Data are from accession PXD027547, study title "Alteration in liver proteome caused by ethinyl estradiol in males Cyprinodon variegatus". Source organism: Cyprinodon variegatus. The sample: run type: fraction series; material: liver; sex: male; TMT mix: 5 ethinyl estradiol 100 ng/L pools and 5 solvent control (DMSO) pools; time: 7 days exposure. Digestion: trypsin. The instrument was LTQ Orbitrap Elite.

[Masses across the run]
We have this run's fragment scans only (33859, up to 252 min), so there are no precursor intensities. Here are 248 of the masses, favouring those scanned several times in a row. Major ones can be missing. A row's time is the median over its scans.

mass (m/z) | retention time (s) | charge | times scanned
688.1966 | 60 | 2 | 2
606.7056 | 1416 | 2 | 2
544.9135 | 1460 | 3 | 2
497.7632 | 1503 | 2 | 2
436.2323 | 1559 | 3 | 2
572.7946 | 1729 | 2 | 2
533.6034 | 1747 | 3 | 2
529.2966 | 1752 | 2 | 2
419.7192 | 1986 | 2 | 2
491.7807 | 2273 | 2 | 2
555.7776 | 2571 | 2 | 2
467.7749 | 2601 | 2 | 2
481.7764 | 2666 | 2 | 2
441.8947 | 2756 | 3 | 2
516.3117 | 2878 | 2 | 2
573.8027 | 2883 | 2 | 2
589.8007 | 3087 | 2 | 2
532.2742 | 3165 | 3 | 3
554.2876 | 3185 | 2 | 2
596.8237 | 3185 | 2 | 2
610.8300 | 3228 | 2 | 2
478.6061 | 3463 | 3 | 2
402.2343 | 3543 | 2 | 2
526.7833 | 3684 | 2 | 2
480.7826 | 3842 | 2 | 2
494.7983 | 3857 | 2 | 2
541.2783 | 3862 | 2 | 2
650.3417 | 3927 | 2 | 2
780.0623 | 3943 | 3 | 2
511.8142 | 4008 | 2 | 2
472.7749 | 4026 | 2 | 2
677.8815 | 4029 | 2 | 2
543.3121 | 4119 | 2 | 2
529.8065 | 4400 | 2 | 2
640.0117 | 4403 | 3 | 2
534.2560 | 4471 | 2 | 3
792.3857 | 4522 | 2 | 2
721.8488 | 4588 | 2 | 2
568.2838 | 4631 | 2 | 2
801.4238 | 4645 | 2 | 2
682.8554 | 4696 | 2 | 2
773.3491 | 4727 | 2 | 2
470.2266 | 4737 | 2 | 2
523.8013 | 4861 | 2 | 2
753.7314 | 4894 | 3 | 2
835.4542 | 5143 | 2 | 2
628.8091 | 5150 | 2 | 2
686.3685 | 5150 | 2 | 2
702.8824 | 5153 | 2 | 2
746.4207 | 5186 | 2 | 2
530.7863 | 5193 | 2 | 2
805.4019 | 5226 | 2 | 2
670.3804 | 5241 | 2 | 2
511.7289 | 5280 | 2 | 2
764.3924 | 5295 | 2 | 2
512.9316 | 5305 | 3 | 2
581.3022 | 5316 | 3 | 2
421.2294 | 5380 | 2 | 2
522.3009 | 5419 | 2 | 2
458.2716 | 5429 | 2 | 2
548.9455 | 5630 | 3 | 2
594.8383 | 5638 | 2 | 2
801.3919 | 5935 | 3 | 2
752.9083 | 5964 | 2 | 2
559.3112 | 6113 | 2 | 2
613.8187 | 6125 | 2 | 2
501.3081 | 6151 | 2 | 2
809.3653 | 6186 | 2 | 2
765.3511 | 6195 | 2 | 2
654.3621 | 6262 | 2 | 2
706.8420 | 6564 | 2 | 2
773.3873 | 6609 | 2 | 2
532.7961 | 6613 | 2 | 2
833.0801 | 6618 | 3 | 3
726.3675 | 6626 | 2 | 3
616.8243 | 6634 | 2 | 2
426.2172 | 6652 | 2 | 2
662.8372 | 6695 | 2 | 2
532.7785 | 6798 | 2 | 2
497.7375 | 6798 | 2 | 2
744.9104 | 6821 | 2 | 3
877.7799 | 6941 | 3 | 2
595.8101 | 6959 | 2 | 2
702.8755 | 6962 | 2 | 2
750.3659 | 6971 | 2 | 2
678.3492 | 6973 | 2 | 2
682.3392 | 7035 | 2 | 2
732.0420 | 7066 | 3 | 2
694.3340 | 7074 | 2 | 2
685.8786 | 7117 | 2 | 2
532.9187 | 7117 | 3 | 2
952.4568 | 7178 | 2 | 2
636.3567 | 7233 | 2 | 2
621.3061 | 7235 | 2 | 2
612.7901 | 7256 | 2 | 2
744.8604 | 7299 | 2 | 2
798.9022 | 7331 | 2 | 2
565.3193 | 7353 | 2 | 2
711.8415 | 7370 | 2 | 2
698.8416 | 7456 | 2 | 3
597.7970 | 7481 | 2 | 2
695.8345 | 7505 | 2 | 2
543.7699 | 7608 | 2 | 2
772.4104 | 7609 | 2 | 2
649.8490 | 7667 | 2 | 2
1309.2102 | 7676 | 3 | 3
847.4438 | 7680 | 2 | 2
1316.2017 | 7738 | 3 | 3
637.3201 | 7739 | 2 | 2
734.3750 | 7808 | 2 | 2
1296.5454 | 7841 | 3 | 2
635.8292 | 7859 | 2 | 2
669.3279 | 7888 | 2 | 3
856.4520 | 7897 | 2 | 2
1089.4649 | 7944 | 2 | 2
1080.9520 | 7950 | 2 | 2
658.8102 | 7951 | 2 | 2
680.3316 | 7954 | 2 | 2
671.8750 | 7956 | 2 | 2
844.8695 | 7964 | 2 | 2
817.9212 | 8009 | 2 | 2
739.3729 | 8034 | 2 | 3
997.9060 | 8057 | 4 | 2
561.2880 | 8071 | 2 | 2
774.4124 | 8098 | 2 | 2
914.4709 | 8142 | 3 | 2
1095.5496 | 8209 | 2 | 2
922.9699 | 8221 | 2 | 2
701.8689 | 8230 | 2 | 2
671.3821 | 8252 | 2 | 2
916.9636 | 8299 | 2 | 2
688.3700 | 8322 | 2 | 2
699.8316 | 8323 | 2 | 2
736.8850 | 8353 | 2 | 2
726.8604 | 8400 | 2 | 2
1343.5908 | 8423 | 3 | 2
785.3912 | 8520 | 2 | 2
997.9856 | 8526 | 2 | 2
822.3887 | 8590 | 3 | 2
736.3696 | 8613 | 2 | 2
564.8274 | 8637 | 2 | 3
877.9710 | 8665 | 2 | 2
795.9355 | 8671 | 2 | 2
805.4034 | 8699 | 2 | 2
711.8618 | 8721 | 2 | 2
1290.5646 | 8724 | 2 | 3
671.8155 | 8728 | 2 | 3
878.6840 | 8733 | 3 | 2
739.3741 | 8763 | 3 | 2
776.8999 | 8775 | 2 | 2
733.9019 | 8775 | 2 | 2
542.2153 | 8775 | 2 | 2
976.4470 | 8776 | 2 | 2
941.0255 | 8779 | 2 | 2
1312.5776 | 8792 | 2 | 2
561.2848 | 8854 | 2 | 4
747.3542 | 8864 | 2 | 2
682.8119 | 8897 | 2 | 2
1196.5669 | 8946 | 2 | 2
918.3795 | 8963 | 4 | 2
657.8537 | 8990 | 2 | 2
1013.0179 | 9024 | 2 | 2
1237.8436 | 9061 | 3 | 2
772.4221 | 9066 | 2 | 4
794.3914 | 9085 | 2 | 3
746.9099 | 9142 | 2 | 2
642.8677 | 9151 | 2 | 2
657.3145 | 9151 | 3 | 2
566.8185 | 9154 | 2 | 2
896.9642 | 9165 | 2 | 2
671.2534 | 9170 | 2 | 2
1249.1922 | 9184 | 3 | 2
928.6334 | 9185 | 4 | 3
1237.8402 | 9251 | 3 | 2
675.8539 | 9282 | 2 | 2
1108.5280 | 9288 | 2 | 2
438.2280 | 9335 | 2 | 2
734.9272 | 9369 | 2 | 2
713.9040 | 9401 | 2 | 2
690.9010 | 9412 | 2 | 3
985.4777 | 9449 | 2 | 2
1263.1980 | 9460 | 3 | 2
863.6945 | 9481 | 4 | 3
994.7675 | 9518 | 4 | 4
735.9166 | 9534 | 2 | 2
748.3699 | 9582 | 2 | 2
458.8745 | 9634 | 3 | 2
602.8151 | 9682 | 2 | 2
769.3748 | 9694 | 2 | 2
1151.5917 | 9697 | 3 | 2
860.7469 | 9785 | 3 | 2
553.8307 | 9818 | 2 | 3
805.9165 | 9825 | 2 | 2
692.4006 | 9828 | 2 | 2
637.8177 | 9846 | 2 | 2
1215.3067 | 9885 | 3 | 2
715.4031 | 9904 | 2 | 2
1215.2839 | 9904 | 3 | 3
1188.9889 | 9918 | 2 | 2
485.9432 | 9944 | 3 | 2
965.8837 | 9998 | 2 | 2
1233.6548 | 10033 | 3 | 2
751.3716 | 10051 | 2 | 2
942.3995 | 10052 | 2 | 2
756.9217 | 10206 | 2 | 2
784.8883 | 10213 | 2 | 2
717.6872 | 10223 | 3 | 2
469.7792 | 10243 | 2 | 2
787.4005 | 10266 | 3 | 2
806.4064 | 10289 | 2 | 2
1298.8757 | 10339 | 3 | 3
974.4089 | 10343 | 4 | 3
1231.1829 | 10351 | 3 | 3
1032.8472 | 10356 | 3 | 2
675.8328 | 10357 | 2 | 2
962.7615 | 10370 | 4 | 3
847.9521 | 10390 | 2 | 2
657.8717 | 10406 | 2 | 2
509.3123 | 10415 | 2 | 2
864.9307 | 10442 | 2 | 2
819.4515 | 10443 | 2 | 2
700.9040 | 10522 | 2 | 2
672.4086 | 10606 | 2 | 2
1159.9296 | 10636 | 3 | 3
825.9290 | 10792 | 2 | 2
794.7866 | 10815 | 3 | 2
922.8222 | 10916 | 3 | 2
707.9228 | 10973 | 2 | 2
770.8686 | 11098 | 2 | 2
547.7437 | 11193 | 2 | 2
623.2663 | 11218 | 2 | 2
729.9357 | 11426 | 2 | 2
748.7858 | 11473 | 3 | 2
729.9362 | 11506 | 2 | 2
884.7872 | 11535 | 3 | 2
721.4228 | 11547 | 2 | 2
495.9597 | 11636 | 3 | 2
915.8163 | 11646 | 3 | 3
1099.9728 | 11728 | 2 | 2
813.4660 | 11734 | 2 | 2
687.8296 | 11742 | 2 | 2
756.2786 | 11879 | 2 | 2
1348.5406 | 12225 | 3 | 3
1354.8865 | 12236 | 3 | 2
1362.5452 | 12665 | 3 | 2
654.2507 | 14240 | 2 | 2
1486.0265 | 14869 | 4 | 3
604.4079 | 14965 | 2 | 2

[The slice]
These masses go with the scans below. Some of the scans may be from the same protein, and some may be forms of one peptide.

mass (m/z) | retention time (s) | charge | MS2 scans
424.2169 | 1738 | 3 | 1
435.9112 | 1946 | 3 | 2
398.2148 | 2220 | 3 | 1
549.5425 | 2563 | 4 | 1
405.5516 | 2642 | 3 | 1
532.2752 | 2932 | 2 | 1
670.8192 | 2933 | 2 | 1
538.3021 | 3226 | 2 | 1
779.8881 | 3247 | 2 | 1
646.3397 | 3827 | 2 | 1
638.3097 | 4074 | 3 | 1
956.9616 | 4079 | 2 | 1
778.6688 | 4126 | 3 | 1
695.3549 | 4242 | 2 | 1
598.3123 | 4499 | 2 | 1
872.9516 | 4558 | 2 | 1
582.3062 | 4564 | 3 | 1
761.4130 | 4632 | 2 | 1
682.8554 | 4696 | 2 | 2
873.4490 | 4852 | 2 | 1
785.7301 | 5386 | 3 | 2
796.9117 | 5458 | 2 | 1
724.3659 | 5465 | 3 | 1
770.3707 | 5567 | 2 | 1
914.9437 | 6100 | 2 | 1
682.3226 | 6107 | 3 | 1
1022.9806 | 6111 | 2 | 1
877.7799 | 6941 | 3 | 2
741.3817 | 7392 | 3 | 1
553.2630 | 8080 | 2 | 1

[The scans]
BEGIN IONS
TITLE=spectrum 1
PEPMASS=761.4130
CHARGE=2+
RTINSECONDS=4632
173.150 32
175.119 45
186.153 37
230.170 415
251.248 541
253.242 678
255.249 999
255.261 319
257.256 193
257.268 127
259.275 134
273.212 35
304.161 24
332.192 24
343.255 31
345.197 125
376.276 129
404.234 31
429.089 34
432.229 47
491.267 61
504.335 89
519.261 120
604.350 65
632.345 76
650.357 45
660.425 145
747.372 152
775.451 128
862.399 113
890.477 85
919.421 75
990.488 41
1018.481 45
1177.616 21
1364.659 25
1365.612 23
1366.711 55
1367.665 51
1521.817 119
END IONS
Best match: [TMT6plex]-DSSLN[Deamidated]DGVQK[TMT6plex] - very high, 99%
From: Complement C3-like (A0A3Q2EAS2)
Peak annotations: {"376.276": "y1", "504.335": "y2", "660.425": "y4", "775.451": "y5", "890.477": "y6", "1177.616": "y9", "345.197": "b1", "432.229": "b2", "519.261": "b3", "632.345": "b4", "747.372": "b5", "862.399": "b6", "919.421": "b7", "1018.481": "b8", "404.234": "a2", "491.267": "a3", "604.350": "a4", "990.488": "a8", "1521.817": "parent", "230.170": "whole tag"}

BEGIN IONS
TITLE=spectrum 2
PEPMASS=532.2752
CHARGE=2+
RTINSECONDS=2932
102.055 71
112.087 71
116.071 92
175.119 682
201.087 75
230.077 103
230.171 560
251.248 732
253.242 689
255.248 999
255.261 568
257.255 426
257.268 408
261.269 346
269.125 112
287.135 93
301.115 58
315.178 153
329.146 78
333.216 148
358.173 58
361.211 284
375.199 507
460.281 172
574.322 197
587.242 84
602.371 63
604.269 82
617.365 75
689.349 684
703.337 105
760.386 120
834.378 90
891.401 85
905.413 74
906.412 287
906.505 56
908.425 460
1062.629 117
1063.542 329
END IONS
Best match: [TMT6plex]-MVNDAER - very high, 99%
From: Endoplasmic reticulum chaperone BIP (A0A3Q2EDD4)
Peak annotations: {"175.119": "y1", "375.199": "y3", "604.269": "y5", "703.337": "y6", "361.211": "b1", "460.281": "b2", "574.322": "b3", "689.349": "b4", "760.386": "b5", "287.135": "y2-NH3", "358.173": "y3-NH3", "587.242": "y5-NH3", "333.216": "a1", "1063.542": "parent", "301.115": "internal NDA", "329.146": "internal VND", "102.055": "immonium E", "112.087": "immonium R-NH3", "230.171": "whole tag"}

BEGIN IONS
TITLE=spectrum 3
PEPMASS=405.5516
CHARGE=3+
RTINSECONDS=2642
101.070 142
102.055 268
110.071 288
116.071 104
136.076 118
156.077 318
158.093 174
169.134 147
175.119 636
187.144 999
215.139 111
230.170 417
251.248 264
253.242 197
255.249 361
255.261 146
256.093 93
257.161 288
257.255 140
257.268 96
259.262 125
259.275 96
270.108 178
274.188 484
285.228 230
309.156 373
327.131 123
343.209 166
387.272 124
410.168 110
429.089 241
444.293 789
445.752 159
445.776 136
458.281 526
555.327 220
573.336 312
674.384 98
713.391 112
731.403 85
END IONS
Best match: not identified

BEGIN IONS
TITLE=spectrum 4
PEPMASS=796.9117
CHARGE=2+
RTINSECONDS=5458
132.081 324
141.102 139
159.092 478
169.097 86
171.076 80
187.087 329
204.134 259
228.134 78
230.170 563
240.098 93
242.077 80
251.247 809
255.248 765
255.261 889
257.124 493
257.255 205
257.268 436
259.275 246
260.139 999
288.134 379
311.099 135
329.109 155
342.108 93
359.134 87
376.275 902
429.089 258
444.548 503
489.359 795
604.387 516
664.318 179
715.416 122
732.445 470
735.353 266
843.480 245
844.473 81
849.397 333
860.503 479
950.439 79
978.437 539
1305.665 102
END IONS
Best match: TWGDSSVQQDIK[TMT6plex] - very high, 99%
From: Endoplasmic reticulum chaperone BIP (A0A3Q2EDD4)
Peak annotations: {"376.275": "y1", "489.359": "y2", "604.387": "y3", "732.445": "y4", "860.503": "y5", "288.134": "b2", "715.416": "y4-NH3", "843.480": "y5-NH3", "260.139": "a2", "359.134": "internal WGD", "159.092": "immonium W", "230.170": "whole tag"}

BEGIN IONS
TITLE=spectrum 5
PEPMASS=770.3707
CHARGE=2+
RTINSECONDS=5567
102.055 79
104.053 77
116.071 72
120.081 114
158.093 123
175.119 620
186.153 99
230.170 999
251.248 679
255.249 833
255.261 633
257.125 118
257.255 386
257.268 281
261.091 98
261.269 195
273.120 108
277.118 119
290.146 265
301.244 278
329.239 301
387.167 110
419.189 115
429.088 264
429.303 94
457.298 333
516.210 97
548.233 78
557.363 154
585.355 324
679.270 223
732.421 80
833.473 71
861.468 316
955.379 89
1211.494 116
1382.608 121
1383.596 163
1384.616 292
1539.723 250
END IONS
Best match: [TMT6plex]-VQQFEMEEDR - very high, 99%
From: UDP-glucose ceramide glucosyltransferase-like 1 (A0A3Q2CD61)
Peak annotations: {"175.119": "y1", "290.146": "y2", "419.189": "y3", "548.233": "y4", "679.270": "y5", "955.379": "y7", "1211.494": "y9", "329.239": "b1", "457.298": "b2", "585.355": "b3", "732.421": "b4", "861.468": "b5", "158.093": "y1-NH3", "273.120": "y2-NH3", "301.244": "a1", "429.303": "a2", "557.363": "a3", "833.473": "a5", "1539.723": "parent", "102.055": "immonium E", "104.053": "immonium M", "120.081": "immonium F", "230.170": "whole tag"}

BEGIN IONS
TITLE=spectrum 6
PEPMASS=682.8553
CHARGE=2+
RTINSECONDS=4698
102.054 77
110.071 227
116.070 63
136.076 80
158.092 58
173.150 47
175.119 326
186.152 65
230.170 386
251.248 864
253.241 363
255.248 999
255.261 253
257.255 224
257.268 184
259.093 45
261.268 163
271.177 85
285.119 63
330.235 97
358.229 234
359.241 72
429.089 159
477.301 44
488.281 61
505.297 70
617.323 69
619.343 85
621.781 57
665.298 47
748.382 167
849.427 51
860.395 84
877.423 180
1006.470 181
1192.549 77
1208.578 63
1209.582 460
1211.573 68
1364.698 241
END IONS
Best match: [TMT6plex]-QFNEEEAIR - very high, 99%
From: Elongation of very long chain fatty acids protein 6 (ELOVL6, A0A3Q2G972)
Peak annotations: {"175.119": "y1", "359.241": "y3", "488.281": "y4", "617.323": "y5", "358.229": "b1", "505.297": "b2", "619.343": "b3", "748.382": "b4", "877.423": "b5", "1006.470": "b6", "158.092": "y1-NH3", "271.177": "y2-NH3", "330.235": "a1", "477.301": "a2", "849.427": "a5", "1364.698": "parent", "102.054": "immonium E", "230.170": "whole tag"}

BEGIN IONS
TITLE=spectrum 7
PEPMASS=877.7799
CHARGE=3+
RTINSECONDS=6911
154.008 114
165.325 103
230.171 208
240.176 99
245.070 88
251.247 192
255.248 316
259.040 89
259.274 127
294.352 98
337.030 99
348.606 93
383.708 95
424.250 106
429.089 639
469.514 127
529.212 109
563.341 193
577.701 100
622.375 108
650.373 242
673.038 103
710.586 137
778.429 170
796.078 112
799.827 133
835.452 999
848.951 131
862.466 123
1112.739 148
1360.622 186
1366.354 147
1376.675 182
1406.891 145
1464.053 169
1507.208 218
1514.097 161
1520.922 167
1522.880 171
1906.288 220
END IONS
Best match: [TMT6plex]-LYGSAGGPPPEGAEEQEK[TMT6plex]DEL - high, 90%
From: Endoplasmic reticulum chaperone BIP (A0A3Q2EDD4)
Peak annotations: {"862.466": "y5", "1376.675": "y10", "563.341": "b3", "650.373": "b4", "778.429": "b6", "835.452": "b7", "622.375": "a4", "230.171": "whole tag"}

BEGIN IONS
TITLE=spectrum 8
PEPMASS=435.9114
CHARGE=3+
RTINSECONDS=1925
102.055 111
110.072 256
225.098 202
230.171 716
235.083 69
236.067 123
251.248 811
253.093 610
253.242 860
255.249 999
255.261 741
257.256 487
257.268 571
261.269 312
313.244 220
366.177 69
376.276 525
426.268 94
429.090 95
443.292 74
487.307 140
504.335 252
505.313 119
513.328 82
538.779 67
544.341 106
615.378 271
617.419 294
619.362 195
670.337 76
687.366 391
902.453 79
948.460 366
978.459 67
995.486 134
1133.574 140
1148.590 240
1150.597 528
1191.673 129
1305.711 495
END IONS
Best match: [TMT6plex]-GREDGGEK[TMT6plex] - high, 85%
From: Ankyrin 3 (ANK3, A0A3Q2CIT4)
Peak annotations: {"376.276": "y1", "505.313": "y2", "619.362": "y4", "443.292": "b2", "687.366": "b4", "487.307": "y2-H2O", "426.268": "b2-NH3", "670.337": "b4-NH3", "544.341": "a3", "1305.711": "parent", "102.055": "immonium E", "230.171": "whole tag"}

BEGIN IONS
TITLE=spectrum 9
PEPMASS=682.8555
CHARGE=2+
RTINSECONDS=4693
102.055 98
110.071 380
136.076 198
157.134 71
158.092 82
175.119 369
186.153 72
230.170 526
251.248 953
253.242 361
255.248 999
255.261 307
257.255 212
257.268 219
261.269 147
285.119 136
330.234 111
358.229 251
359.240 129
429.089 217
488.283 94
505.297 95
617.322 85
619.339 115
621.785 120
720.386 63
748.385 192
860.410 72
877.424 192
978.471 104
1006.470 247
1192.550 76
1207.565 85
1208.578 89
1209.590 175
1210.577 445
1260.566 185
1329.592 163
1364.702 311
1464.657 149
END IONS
Same precursor as scan 6 and at about the same time. Shared peaks include that scan's b3, b4, b5, b6, y1, y3, y4 and y5.
Best match: [TMT6plex]-QFNEEEAIR - very high, 99%
From: Elongation of very long chain fatty acids protein 6 (ELOVL6, A0A3Q2G972)
Peak annotations: {"175.119": "y1", "359.240": "y3", "488.283": "y4", "617.322": "y5", "860.410": "y7", "358.229": "b1", "505.297": "b2", "619.339": "b3", "748.385": "b4", "877.424": "b5", "1006.470": "b6", "158.092": "y1-NH3", "330.234": "a1", "720.386": "a4", "978.471": "a6", "1364.702": "parent", "102.055": "immonium E", "230.170": "whole tag"}

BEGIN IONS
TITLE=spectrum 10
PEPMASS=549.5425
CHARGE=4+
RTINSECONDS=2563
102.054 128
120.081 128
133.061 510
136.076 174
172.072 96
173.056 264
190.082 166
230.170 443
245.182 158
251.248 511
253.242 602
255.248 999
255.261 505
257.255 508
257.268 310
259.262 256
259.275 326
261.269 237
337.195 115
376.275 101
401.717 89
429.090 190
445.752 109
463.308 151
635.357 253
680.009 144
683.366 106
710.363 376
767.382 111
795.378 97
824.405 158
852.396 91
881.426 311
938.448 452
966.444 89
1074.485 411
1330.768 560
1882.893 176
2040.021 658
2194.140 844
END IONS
Best match: [TMT6plex]-RGEEEEDEK[TMT6plex]GDSK[TMT6plex] - high, 90%
From: Golgi phosphoprotein 3b (A0A3Q2G7Y7)
Peak annotations: {"376.275": "y1", "463.308": "y2", "635.357": "y4", "683.366": "y8++", "1074.485": "b7", "102.054": "immonium E", "230.170": "whole tag"}

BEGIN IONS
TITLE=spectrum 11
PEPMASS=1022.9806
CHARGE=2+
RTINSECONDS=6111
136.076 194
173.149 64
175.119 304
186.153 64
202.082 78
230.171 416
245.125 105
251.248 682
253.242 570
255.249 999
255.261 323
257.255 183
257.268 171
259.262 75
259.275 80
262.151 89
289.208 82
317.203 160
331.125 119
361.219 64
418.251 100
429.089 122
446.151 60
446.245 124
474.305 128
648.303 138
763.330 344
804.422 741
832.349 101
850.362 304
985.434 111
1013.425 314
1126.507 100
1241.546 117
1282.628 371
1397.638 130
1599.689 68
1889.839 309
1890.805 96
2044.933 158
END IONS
Best match: [TMT6plex]-SESDDSYLDSNEIVSR - very high, 99%
From: Complement C3-like (A0A3Q2EAS2)
Peak annotations: {"175.119": "y1", "262.151": "y2", "361.219": "y3", "474.305": "y4", "804.422": "y7", "1282.628": "y11", "317.203": "b1", "446.245": "b2", "648.303": "b4", "763.330": "b5", "850.362": "b6", "1013.425": "b7", "1126.507": "b8", "1241.546": "b9", "245.125": "y2-NH3", "832.349": "b6-H2O", "289.208": "a1", "418.251": "a2", "985.434": "a7", "202.082": "internal SN", "331.125": "internal SNE", "446.151": "internal DSNE", "136.076": "immonium Y", "230.171": "whole tag"}

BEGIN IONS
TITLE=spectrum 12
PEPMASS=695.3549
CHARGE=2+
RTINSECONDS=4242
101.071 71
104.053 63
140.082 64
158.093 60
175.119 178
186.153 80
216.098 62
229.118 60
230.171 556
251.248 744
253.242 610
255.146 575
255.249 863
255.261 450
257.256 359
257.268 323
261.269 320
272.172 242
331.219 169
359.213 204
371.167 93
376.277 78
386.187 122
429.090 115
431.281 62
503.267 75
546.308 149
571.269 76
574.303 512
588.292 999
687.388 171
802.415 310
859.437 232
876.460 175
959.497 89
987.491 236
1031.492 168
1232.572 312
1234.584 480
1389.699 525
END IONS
Best match: [TMT6plex]-ESGAIDGQMPR - very high, 99%
From: La ribonucleoprotein 1B (A0A3Q2DRC5)
Peak annotations: {"175.119": "y1", "272.172": "y2", "588.292": "y5", "1031.492": "y10", "359.213": "b1", "503.267": "b3", "574.303": "b4", "687.388": "b5", "802.415": "b6", "859.437": "b7", "987.491": "b8", "158.093": "y1-NH3", "255.146": "y2-NH3", "386.187": "y3-NH3", "571.269": "y5-NH3", "331.219": "a1", "546.308": "a4", "959.497": "a8", "1389.699": "parent", "216.098": "internal SGA", "101.071": "immonium Q", "104.053": "immonium M", "230.171": "whole tag"}

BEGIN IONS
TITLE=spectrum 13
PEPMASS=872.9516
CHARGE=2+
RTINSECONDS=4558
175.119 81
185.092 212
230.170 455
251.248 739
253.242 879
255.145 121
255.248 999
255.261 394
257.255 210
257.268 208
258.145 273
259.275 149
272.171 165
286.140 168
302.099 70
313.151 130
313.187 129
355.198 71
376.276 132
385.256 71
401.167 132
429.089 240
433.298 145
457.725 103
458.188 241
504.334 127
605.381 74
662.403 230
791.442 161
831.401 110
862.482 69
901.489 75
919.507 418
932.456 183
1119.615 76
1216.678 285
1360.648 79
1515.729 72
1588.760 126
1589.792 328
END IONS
Best match: [TMT6plex]-GGTQEETLNSNIPR - moderate, 70%
From: Complement C3-like (A0A3Q2EAS2), if the peptide is right
Peak annotations: {"175.119": "y1", "272.171": "y2", "385.256": "y3", "831.401": "b6", "932.456": "b7", "1360.648": "b11", "255.145": "y2-NH3", "230.170": "whole tag"}

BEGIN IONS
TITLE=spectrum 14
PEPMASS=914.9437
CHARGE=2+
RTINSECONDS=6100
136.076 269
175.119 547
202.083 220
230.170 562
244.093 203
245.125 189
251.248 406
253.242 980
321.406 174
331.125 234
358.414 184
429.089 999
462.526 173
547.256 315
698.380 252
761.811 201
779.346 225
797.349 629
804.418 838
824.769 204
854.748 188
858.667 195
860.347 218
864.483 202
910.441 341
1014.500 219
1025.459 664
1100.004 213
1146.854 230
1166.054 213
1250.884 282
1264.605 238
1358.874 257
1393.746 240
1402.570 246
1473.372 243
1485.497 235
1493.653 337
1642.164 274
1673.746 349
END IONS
Compared with scan 11, the neutral mass is about 216.07 Da lighter. Shared peaks include scan 11's y1 and y7. Shifted by that mass: that scan's b5 to 547.256 (b3 here), b7 to 797.349 (b5 here), b8 to 910.441 (b6 here), b9 to 1025.459 (b7 here).
Best match: [TMT6plex]-SDDSYLDSNEIVSR - moderate, 80%
From: Complement C3-like (A0A3Q2EAS2), if the peptide is right
Peak annotations: {"175.119": "y1", "804.418": "y7", "547.256": "b3", "797.349": "b5", "910.441": "b6", "1025.459": "b7", "245.125": "y2-NH3", "1264.605": "y11-H2O", "779.346": "b5-H2O", "331.125": "internal SNE", "136.076": "immonium Y", "230.170": "whole tag"}

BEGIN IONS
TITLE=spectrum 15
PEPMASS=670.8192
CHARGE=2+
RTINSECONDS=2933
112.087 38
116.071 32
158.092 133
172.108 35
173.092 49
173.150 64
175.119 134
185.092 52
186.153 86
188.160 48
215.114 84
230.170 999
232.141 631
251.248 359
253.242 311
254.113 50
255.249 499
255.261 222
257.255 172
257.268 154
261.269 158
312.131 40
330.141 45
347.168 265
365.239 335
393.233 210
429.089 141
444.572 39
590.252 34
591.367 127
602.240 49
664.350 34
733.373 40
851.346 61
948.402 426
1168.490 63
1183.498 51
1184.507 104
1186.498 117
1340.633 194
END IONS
Best match: [TMT6plex]-YPSSSAGDDGR - very high, 99%
From: La ribonucleoprotein 1B (A0A3Q2DRC5)
Peak annotations: {"175.119": "y1", "232.141": "y2", "347.168": "y3", "590.252": "y6", "851.346": "y9", "948.402": "y10", "393.233": "b1", "664.350": "b4", "158.092": "y1-NH3", "215.114": "y2-NH3", "330.141": "y3-NH3", "733.373": "b5-H2O", "365.239": "a1", "1340.633": "parent", "112.087": "immonium R-NH3", "230.170": "whole tag"}

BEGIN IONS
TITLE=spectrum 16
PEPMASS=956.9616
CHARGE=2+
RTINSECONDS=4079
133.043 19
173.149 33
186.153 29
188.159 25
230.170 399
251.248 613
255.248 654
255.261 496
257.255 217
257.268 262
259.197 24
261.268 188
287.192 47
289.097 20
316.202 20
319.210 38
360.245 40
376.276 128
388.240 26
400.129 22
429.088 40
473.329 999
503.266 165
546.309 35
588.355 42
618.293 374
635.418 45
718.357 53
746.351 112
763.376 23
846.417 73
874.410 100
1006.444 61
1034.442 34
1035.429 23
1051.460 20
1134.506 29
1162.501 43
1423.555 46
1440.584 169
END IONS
Best match: [TMT6plex]-GTDDQQC[Carbamidomethyl]QYDPK[TMT6plex] - very high, 99%
From: Zgc:174153 (A0A3Q2E593)
Peak annotations: {"376.276": "y1", "473.329": "y2", "588.355": "y3", "287.192": "b1", "388.240": "b2", "503.266": "b3", "618.293": "b4", "746.351": "b5", "874.410": "b6", "1034.442": "b7", "1162.501": "b8", "1440.584": "b10", "1423.555": "b10-NH3", "259.197": "a1", "360.245": "a2", "718.357": "a5", "846.417": "a6", "1006.444": "a7", "1134.506": "a8", "289.097": "internal QC[Carbamidomethyl]", "133.043": "immonium C(cam)", "230.170": "whole tag"}

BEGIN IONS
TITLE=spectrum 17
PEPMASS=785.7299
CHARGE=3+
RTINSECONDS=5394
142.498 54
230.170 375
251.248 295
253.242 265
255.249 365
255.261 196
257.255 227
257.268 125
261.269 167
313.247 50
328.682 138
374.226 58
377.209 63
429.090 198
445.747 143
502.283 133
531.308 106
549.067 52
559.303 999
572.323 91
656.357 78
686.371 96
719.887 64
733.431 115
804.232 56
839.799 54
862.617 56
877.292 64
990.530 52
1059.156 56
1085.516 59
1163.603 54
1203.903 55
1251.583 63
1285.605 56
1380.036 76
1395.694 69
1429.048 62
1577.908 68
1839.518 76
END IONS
Compared with scan 7, the neutral mass is about 276.15 Da lighter. Shifted by that mass: scan 7's b4 to 374.226 (b2 here), b6 to 502.283 (b4 here), b7 to 559.303 (b5 here).
Best match: [TMT6plex]-GSAGGPPPEGAEEQEK[TMT6plex]DEL - high, 90%
From: Endoplasmic reticulum chaperone BIP (A0A3Q2EDD4)
Peak annotations: {"733.431": "y4", "990.530": "y6", "374.226": "b2", "502.283": "b4", "559.303": "b5", "656.357": "b6", "531.308": "a5", "230.170": "whole tag"}

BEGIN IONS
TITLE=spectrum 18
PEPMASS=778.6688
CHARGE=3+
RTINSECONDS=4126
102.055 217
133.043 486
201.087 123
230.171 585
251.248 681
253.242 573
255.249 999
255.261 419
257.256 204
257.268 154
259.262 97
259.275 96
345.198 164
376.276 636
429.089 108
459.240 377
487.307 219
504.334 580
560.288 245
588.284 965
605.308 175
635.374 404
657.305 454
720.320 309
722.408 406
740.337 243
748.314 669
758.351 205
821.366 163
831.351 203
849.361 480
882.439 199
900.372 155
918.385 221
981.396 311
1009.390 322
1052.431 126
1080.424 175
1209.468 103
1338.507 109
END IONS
Best match: [TMT6plex]-DNEC[Carbamidomethyl]TC[Carbamidomethyl]AEENC[Carbamidomethyl]SMQK[TMT6plex] - very high, 99%
From: Complement C3-like (A0A3Q2EAS2)
Peak annotations: {"376.276": "y1", "504.334": "y2", "635.374": "y3", "722.408": "y4", "882.439": "y5", "345.198": "b1", "459.240": "b2", "588.284": "b3", "748.314": "b4", "849.361": "b5", "1009.390": "b6", "1080.424": "b7", "1209.468": "b8", "1338.507": "b9", "487.307": "y2-NH3", "831.351": "b5-H2O", "560.288": "a3", "720.320": "a4", "821.366": "a5", "981.396": "a6", "1052.431": "a7", "201.087": "internal AE", "102.055": "immonium E", "133.043": "immonium C(cam)", "230.171": "whole tag"}

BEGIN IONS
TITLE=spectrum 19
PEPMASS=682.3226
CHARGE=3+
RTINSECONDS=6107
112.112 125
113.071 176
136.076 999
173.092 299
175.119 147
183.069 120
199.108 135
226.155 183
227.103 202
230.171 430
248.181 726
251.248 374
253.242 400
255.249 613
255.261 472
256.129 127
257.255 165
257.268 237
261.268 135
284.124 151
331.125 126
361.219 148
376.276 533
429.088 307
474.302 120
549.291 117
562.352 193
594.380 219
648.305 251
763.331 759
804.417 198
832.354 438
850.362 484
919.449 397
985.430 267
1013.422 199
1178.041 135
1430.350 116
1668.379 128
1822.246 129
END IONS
The same neutral mass as scan 11, at another charge and at about the same time. Shared peaks include that scan's b4, b5, b6, b7, y1, y3, y4 and y7.
Best match: [TMT6plex]-SESDDSYLDSNEIVSR - very high, 99%
From: Complement C3-like (A0A3Q2EAS2)
Peak annotations: {"175.119": "y1", "361.219": "y3", "474.302": "y4", "804.417": "y7", "919.449": "y8", "648.305": "b4", "763.331": "b5", "850.362": "b6", "1013.422": "b7", "832.354": "b6-H2O", "985.430": "a7", "331.125": "internal SNE", "136.076": "immonium Y", "230.171": "whole tag"}

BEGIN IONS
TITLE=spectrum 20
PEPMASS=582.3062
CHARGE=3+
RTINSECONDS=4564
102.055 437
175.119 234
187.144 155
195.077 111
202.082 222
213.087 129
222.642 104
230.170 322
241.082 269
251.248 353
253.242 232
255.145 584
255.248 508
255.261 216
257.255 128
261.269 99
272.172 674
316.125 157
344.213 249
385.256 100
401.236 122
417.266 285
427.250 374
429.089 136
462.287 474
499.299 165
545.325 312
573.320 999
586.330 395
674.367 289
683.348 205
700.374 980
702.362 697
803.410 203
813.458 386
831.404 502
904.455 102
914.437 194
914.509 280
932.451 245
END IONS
Best match: [TMT6plex]-GGTQEETLNSNIPR - very high, 99%
From: Complement C3-like (A0A3Q2EAS2)
Peak annotations: {"175.119": "y1", "272.172": "y2", "385.256": "y3", "499.299": "y4", "586.330": "y5", "700.374": "y6", "813.458": "y7", "914.509": "y8", "344.213": "b2", "573.320": "b4", "702.362": "b5", "831.404": "b6", "932.451": "b7", "255.145": "y2-NH3", "683.348": "y6-NH3", "427.250": "b3-H2O", "914.437": "b7-H2O", "417.266": "a3", "545.325": "a4", "674.367": "a5", "803.410": "a6", "904.455": "a7", "202.082": "internal NS", "316.125": "internal NSN", "102.055": "immonium E", "230.170": "whole tag"}

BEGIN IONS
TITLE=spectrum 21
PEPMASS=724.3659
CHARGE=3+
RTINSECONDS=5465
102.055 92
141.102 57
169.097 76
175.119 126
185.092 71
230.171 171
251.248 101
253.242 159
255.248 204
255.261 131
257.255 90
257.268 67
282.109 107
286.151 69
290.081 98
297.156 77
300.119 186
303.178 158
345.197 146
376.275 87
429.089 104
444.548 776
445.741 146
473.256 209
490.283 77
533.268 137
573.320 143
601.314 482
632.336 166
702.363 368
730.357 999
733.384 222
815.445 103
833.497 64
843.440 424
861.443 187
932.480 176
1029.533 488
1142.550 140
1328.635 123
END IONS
Best match: [TMT6plex]-DQQELPSDPAQTVTEQR - very high, 99%
From: Haloacid dehalogenase-like hydrolase domain-containing 5 (A0A3Q2CB50)
Peak annotations: {"175.119": "y1", "303.178": "y2", "533.268": "y4", "632.336": "y5", "733.384": "y6", "861.443": "y7", "932.480": "y8", "1029.533": "y9", "1328.635": "y12", "345.197": "b1", "473.256": "b2", "601.314": "b3", "730.357": "b4", "843.440": "b5", "1142.550": "b8", "286.151": "y2-NH3", "573.320": "a3", "702.363": "a4", "815.445": "a5", "141.102": "internal PA-CO", "169.097": "internal PA", "185.092": "internal PS", "282.109": "internal PSD-H2O", "297.156": "internal PAQ", "300.119": "internal PSD", "102.055": "immonium E", "230.171": "whole tag"}

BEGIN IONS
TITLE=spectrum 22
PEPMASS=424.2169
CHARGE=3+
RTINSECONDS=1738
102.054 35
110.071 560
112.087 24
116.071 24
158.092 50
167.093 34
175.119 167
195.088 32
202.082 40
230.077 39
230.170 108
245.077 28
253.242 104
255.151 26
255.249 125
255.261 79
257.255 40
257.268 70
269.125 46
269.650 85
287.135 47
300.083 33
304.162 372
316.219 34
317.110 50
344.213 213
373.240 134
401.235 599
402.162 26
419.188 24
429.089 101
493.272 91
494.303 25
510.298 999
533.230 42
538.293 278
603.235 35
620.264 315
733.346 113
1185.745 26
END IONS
Best match: [TMT6plex]-NGHISNDER - very high, 99%
From: Complement C3-like (A0A3Q2EAS2)
Peak annotations: {"175.119": "y1", "304.162": "y2", "419.188": "y3", "533.230": "y4", "620.264": "y5", "733.346": "y6", "344.213": "b1", "401.235": "b2", "538.293": "b3", "269.650": "b3++", "158.092": "y1-NH3", "287.135": "y2-NH3", "402.162": "y3-NH3", "603.235": "y5-NH3", "316.219": "a1", "373.240": "a2", "510.298": "a3", "167.093": "internal GH-CO", "195.088": "internal GH", "202.082": "internal SN", "230.077": "internal ND", "245.077": "internal DE", "317.110": "internal SND", "102.054": "immonium E", "110.071": "immonium H", "112.087": "immonium R-NH3", "230.170": "whole tag"}

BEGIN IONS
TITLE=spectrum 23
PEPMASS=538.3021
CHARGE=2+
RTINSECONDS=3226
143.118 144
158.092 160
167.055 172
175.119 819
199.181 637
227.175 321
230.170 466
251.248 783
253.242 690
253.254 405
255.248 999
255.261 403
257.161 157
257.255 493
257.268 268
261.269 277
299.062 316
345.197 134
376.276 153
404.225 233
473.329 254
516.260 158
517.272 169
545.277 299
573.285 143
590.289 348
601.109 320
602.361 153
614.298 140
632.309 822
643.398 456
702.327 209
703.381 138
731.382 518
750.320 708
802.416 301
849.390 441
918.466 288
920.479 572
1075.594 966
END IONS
Best match: [TMT6plex]-DEASVAVR - high, 95%
From: PROP1-like PPR domain-containing protein (A0A3Q2E421)
Peak annotations: {"175.119": "y1", "602.361": "y6", "345.197": "b1", "545.277": "b3", "632.309": "b4", "731.382": "b5", "802.416": "b6", "158.092": "y1-NH3", "257.161": "y2-NH3", "614.298": "b4-H2O", "703.381": "a5", "1075.594": "parent", "230.170": "whole tag"}

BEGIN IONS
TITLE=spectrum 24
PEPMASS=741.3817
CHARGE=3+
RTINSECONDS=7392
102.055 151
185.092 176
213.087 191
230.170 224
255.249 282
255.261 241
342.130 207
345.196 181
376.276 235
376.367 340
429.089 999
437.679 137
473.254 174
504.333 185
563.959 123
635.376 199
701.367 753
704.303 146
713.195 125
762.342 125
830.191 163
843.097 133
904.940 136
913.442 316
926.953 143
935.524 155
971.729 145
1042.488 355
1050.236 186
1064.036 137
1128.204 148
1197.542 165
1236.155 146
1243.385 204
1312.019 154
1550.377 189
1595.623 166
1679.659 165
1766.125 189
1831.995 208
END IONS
Best match: [TMT6plex]-DQLDPDELETTTMQK[TMT6plex] - very high, 99%
From: UDP-glucose ceramide glucosyltransferase-like 1 (A0A3Q2CD61)
Peak annotations: {"376.276": "y1", "504.333": "y2", "635.376": "y3", "345.196": "b1", "473.254": "b2", "701.367": "b4", "913.442": "b6", "1042.488": "b7", "342.130": "internal PDE", "102.055": "immonium E", "230.170": "whole tag"}

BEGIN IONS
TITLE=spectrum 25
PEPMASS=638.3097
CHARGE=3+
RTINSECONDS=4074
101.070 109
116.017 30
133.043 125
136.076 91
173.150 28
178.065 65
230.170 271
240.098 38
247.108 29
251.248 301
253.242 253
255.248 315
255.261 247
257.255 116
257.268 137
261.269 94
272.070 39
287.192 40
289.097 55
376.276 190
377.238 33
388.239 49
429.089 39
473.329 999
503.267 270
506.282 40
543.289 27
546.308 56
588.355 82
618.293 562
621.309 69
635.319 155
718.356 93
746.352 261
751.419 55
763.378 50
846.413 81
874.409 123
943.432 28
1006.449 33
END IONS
The same neutral mass as scan 16, at another charge and at about the same time. Shared peaks include that scan's b2, b3, b4, b5, b6, y1, y2 and y3.
Best match: [TMT6plex]-GTDDQQC[Carbamidomethyl]QYDPK[TMT6plex] - very high, 99%
From: Zgc:174153 (A0A3Q2E593)
Peak annotations: {"376.276": "y1", "473.329": "y2", "588.355": "y3", "751.419": "y4", "287.192": "b1", "388.239": "b2", "503.267": "b3", "618.293": "b4", "746.352": "b5", "874.409": "b6", "718.356": "a5", "846.413": "a6", "289.097": "internal QC[Carbamidomethyl]", "101.070": "immonium Q", "133.043": "immonium C(cam)", "136.076": "immonium Y", "230.170": "whole tag"}

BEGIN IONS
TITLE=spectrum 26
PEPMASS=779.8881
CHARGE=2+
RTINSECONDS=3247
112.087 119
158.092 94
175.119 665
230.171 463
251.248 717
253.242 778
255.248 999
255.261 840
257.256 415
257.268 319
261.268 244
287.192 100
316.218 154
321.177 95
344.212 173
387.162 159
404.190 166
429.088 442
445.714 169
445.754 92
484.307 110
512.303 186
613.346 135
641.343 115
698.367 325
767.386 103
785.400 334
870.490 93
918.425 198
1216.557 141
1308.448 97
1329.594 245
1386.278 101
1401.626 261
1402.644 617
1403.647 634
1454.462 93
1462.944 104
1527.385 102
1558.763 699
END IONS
Best match: [TMT6plex]-GGPAEGSLQENDR - very high, 99%
From: Zona occludens protein 1 (A0A3Q2EA96)
Peak annotations: {"175.119": "y1", "404.190": "y3", "918.425": "y8", "287.192": "b1", "344.212": "b2", "512.303": "b4", "641.343": "b5", "698.367": "b6", "785.400": "b7", "158.092": "y1-NH3", "387.162": "y3-NH3", "767.386": "b7-H2O", "316.218": "a2", "484.307": "a4", "613.346": "a5", "1558.763": "parent", "112.087": "immonium R-NH3", "230.171": "whole tag"}

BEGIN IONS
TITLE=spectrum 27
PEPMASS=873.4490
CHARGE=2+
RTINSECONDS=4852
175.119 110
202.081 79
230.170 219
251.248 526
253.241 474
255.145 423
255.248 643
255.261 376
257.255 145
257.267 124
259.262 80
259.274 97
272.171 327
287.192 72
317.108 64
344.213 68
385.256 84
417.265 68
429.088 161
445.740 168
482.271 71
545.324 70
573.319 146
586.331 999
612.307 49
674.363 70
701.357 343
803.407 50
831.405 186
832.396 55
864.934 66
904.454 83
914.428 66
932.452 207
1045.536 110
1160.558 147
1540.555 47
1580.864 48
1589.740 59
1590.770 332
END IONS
Relative to scan 20, the neutral mass is about 0.99 Da heavier. The peaks in common include scan 20's b2, b4, b6, b7, y1, y2, y3 and y5. Moved by the same mass: that scan's y6 to 701.357.
Best match: [TMT6plex]-GGTQEETLN[Deamidated]SNIPR - very high, 99%
From: Complement C3-like (A0A3Q2EAS2)
Peak annotations: {"175.119": "y1", "272.171": "y2", "385.256": "y3", "586.331": "y5", "701.357": "y6", "287.192": "b1", "344.213": "b2", "573.319": "b4", "831.405": "b6", "932.452": "b7", "1045.536": "b8", "1160.558": "b9", "255.145": "y2-NH3", "482.271": "y4-NH3", "417.265": "a3", "545.324": "a4", "803.407": "a6", "904.454": "a7", "864.934": "parent-NH3++", "202.081": "internal SN", "317.108": "internal N[Deamidated]SN", "230.170": "whole tag"}

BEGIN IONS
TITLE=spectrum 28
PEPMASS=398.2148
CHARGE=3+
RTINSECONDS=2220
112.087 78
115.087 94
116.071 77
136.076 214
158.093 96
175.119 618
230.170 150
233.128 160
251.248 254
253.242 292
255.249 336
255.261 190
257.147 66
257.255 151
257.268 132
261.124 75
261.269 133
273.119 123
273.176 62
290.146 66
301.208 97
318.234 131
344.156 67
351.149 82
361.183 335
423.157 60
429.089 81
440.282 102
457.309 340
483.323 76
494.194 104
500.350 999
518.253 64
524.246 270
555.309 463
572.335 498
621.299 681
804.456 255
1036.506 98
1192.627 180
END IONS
Best match: [TMT6plex]-ARDPYADR - very high, 99%
From: RNA binding motif protein 4.3 (A0A3Q2GF27)
Peak annotations: {"175.119": "y1", "290.146": "y2", "361.183": "y3", "524.246": "y4", "621.299": "y5", "301.208": "b1", "457.309": "b2", "572.335": "b3", "158.093": "y1-NH3", "273.119": "y2-NH3", "344.156": "y3-NH3", "440.282": "b2-NH3", "555.309": "b3-NH3", "1192.627": "parent", "233.128": "internal PY-CO", "261.124": "internal PY", "112.087": "immonium R-NH3", "136.076": "immonium Y", "230.170": "whole tag"}

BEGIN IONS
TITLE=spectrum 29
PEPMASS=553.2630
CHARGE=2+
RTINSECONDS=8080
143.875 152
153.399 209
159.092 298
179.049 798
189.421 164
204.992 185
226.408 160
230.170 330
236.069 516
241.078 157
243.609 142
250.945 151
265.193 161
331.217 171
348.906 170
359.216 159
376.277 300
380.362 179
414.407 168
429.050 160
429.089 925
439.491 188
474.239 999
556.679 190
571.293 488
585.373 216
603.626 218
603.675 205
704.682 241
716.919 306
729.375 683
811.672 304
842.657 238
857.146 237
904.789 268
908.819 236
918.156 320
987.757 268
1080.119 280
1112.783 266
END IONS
Best match: [TMT6plex]-EDPWLGC[Carbamidomethyl] - moderate, 65%
From: Mitochondrial ribosomal protein S21 (A0A3Q2D966), if the peptide is right
Peak annotations: {"179.049": "y1", "236.069": "y2", "359.216": "b1", "474.239": "b2", "571.293": "b3", "331.217": "a1", "159.092": "immonium W", "230.170": "whole tag"}

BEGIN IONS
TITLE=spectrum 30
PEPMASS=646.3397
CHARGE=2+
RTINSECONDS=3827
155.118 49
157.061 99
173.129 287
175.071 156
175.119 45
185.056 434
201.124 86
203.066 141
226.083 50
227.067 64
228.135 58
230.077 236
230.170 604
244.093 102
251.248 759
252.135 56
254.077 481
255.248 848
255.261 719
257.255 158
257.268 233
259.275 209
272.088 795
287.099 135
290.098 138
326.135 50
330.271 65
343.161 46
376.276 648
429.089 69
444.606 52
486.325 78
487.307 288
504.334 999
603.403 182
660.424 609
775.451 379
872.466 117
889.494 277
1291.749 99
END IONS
Compared with scan 1, this peptide measures about 230.15 Da lighter. The peaks in common include scan 1's y1, y2, y4 and y5.
Best match: DSSLNDGVQK[TMT6plex] - very high, 99%
From: Complement C3-like (A0A3Q2EAS2)
Peak annotations: {"376.276": "y1", "504.334": "y2", "603.403": "y3", "660.424": "y4", "775.451": "y5", "889.494": "y6", "203.066": "b2", "290.098": "b3", "486.325": "y2-H2O", "487.307": "y2-NH3", "872.466": "y6-NH3", "185.056": "b2-H2O", "272.088": "b3-H2O", "175.071": "a2", "173.129": "internal SL-CO", "201.124": "internal SL", "228.135": "internal LN", "230.077": "internal ND", "287.099": "internal NDG", "343.161": "internal LND", "230.170": "whole tag"}

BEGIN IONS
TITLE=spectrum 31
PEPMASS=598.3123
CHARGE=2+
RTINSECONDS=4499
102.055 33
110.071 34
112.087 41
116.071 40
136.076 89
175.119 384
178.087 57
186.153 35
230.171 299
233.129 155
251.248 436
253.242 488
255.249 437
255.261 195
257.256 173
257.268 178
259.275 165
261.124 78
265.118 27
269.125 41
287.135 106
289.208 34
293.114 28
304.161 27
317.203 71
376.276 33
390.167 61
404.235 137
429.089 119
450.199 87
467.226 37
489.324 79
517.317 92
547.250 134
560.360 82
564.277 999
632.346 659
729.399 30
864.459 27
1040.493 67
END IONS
Best match: [TMT6plex]-SSLDPYER - very high, 99%
From: RNA binding motif protein 4.3 (A0A3Q2GF27)
Peak annotations: {"175.119": "y1", "304.161": "y2", "467.226": "y3", "564.277": "y4", "317.203": "b1", "404.235": "b2", "517.317": "b3", "632.346": "b4", "729.399": "b5", "287.135": "y2-NH3", "450.199": "y3-NH3", "547.250": "y4-NH3", "289.208": "a1", "489.324": "a3", "233.129": "internal PY-CO", "261.124": "internal PY", "265.118": "internal YE-CO", "293.114": "internal YE", "390.167": "internal PYE", "102.055": "immonium E", "112.087": "immonium R-NH3", "136.076": "immonium Y", "230.171": "whole tag"}

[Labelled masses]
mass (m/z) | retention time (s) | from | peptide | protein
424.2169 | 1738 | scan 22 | [TMT6plex]-NGHISNDER | Complement C3-like (A0A3Q2EAS2)
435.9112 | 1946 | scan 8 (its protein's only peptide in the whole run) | [TMT6plex]-GREDGGEK[TMT6plex] | ANK3 (rests on one peptide)
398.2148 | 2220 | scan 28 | [TMT6plex]-ARDPYADR | RNA binding motif protein 4.3 (A0A3Q2GF27)
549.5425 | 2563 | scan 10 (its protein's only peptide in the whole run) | [TMT6plex]-RGEEEEDEK[TMT6plex]GDSK[TMT6plex] | Golgi phosphoprotein 3b (A0A3Q2G7Y7) (rests on one peptide)
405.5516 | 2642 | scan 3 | unassigned | -
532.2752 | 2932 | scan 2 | [TMT6plex]-MVNDAER | Endoplasmic reticulum chaperone BIP (A0A3Q2EDD4)
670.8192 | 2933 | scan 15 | [TMT6plex]-YPSSSAGDDGR | La ribonucleoprotein 1B (A0A3Q2DRC5)
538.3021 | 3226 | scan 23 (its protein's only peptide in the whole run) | [TMT6plex]-DEASVAVR | PROP1-like PPR domain-containing protein (A0A3Q2E421) (rests on one peptide)
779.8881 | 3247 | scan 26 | [TMT6plex]-GGPAEGSLQENDR | Zona occludens protein 1 (A0A3Q2EA96)
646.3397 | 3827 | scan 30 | DSSLNDGVQK[TMT6plex] | Complement C3-like (A0A3Q2EAS2)
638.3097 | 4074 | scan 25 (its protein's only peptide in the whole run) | [TMT6plex]-GTDDQQC[Carbamidomethyl]QYDPK[TMT6plex] | Zgc:174153 (A0A3Q2E593) (rests on one peptide)
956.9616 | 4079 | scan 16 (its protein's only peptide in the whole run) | [TMT6plex]-GTDDQQC[Carbamidomethyl]QYDPK[TMT6plex] | Zgc:174153 (A0A3Q2E593) (rests on one peptide)
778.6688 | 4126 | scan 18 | [TMT6plex]-DNEC[Carbamidomethyl]TC[Carbamidomethyl]AEENC[Carbamidomethyl]SMQK[TMT6plex] | Complement C3-like (A0A3Q2EAS2)
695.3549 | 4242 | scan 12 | [TMT6plex]-ESGAIDGQMPR | La ribonucleoprotein 1B (A0A3Q2DRC5)
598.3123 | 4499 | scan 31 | [TMT6plex]-SSLDPYER | RNA binding motif protein 4.3 (A0A3Q2GF27)
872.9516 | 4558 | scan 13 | [TMT6plex]-GGTQEETLNSNIPR (uncertain) | Complement C3-like (A0A3Q2EAS2), if the peptide is right
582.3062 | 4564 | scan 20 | [TMT6plex]-GGTQEETLNSNIPR | Complement C3-like (A0A3Q2EAS2)
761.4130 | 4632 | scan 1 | [TMT6plex]-DSSLN[Deamidated]DGVQK[TMT6plex] | Complement C3-like (A0A3Q2EAS2)
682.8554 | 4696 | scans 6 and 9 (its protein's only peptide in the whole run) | [TMT6plex]-QFNEEEAIR | ELOVL6 (rests on one peptide)
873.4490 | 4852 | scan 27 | [TMT6plex]-GGTQEETLN[Deamidated]SNIPR | Complement C3-like (A0A3Q2EAS2)
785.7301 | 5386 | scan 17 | [TMT6plex]-GSAGGPPPEGAEEQEK[TMT6plex]DEL | Endoplasmic reticulum chaperone BIP (A0A3Q2EDD4)
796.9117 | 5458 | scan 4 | TWGDSSVQQDIK[TMT6plex] | Endoplasmic reticulum chaperone BIP (A0A3Q2EDD4)
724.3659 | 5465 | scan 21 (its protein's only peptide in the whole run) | [TMT6plex]-DQQELPSDPAQTVTEQR | Haloacid dehalogenase-like hydrolase domain-containing 5 (A0A3Q2CB50) (rests on one peptide)
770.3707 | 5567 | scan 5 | [TMT6plex]-VQQFEMEEDR | UDP-glucose ceramide glucosyltransferase-like 1 (A0A3Q2CD61)
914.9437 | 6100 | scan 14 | [TMT6plex]-SDDSYLDSNEIVSR (uncertain) | Complement C3-like (A0A3Q2EAS2), if the peptide is right
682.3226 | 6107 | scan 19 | [TMT6plex]-SESDDSYLDSNEIVSR | Complement C3-like (A0A3Q2EAS2)
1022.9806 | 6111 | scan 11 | [TMT6plex]-SESDDSYLDSNEIVSR | Complement C3-like (A0A3Q2EAS2)
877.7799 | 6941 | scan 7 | [TMT6plex]-LYGSAGGPPPEGAEEQEK[TMT6plex]DEL | Endoplasmic reticulum chaperone BIP (A0A3Q2EDD4)
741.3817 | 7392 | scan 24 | [TMT6plex]-DQLDPDELETTTMQK[TMT6plex] | UDP-glucose ceramide glucosyltransferase-like 1 (A0A3Q2CD61)
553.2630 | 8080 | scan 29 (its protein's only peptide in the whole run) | [TMT6plex]-EDPWLGC[Carbamidomethyl] (uncertain) | Mitochondrial ribosomal protein S21 (A0A3Q2D966), if the peptide is right (rests on one peptide)

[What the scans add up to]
- Scans 1, 11, 18, 19, 20, 22, 27 and 30: 5 peptides of Complement C3-like (A0A3Q2EAS2). These scans cover residues 740-755, 910-919, 944-957 and 1492-1515 of its 1653 residues. Scans 13 and 14 may belong here too.
- Scans 2, 4, 7 and 17: 4 peptides of Endoplasmic reticulum chaperone BIP (A0A3Q2EDD4). These scans cover residues 100-111, 539-545 and 632-652 of its 652 residues.
- Scans 5 and 24: 2 peptides of UDP-glucose ceramide glucosyltransferase-like 1 (A0A3Q2CD61). These scans cover residues 633-647 and 914-923 of its 1528 residues.
- Scans 12 and 15: 2 peptides of La ribonucleoprotein 1B (A0A3Q2DRC5). These scans cover residues 790-800 and 1026-1036 of its 1103 residues.
- Scans 28 and 31: 2 peptides of RNA binding motif protein 4.3 (A0A3Q2GF27). These scans cover residues 265-272 and 322-329 of its 340 residues.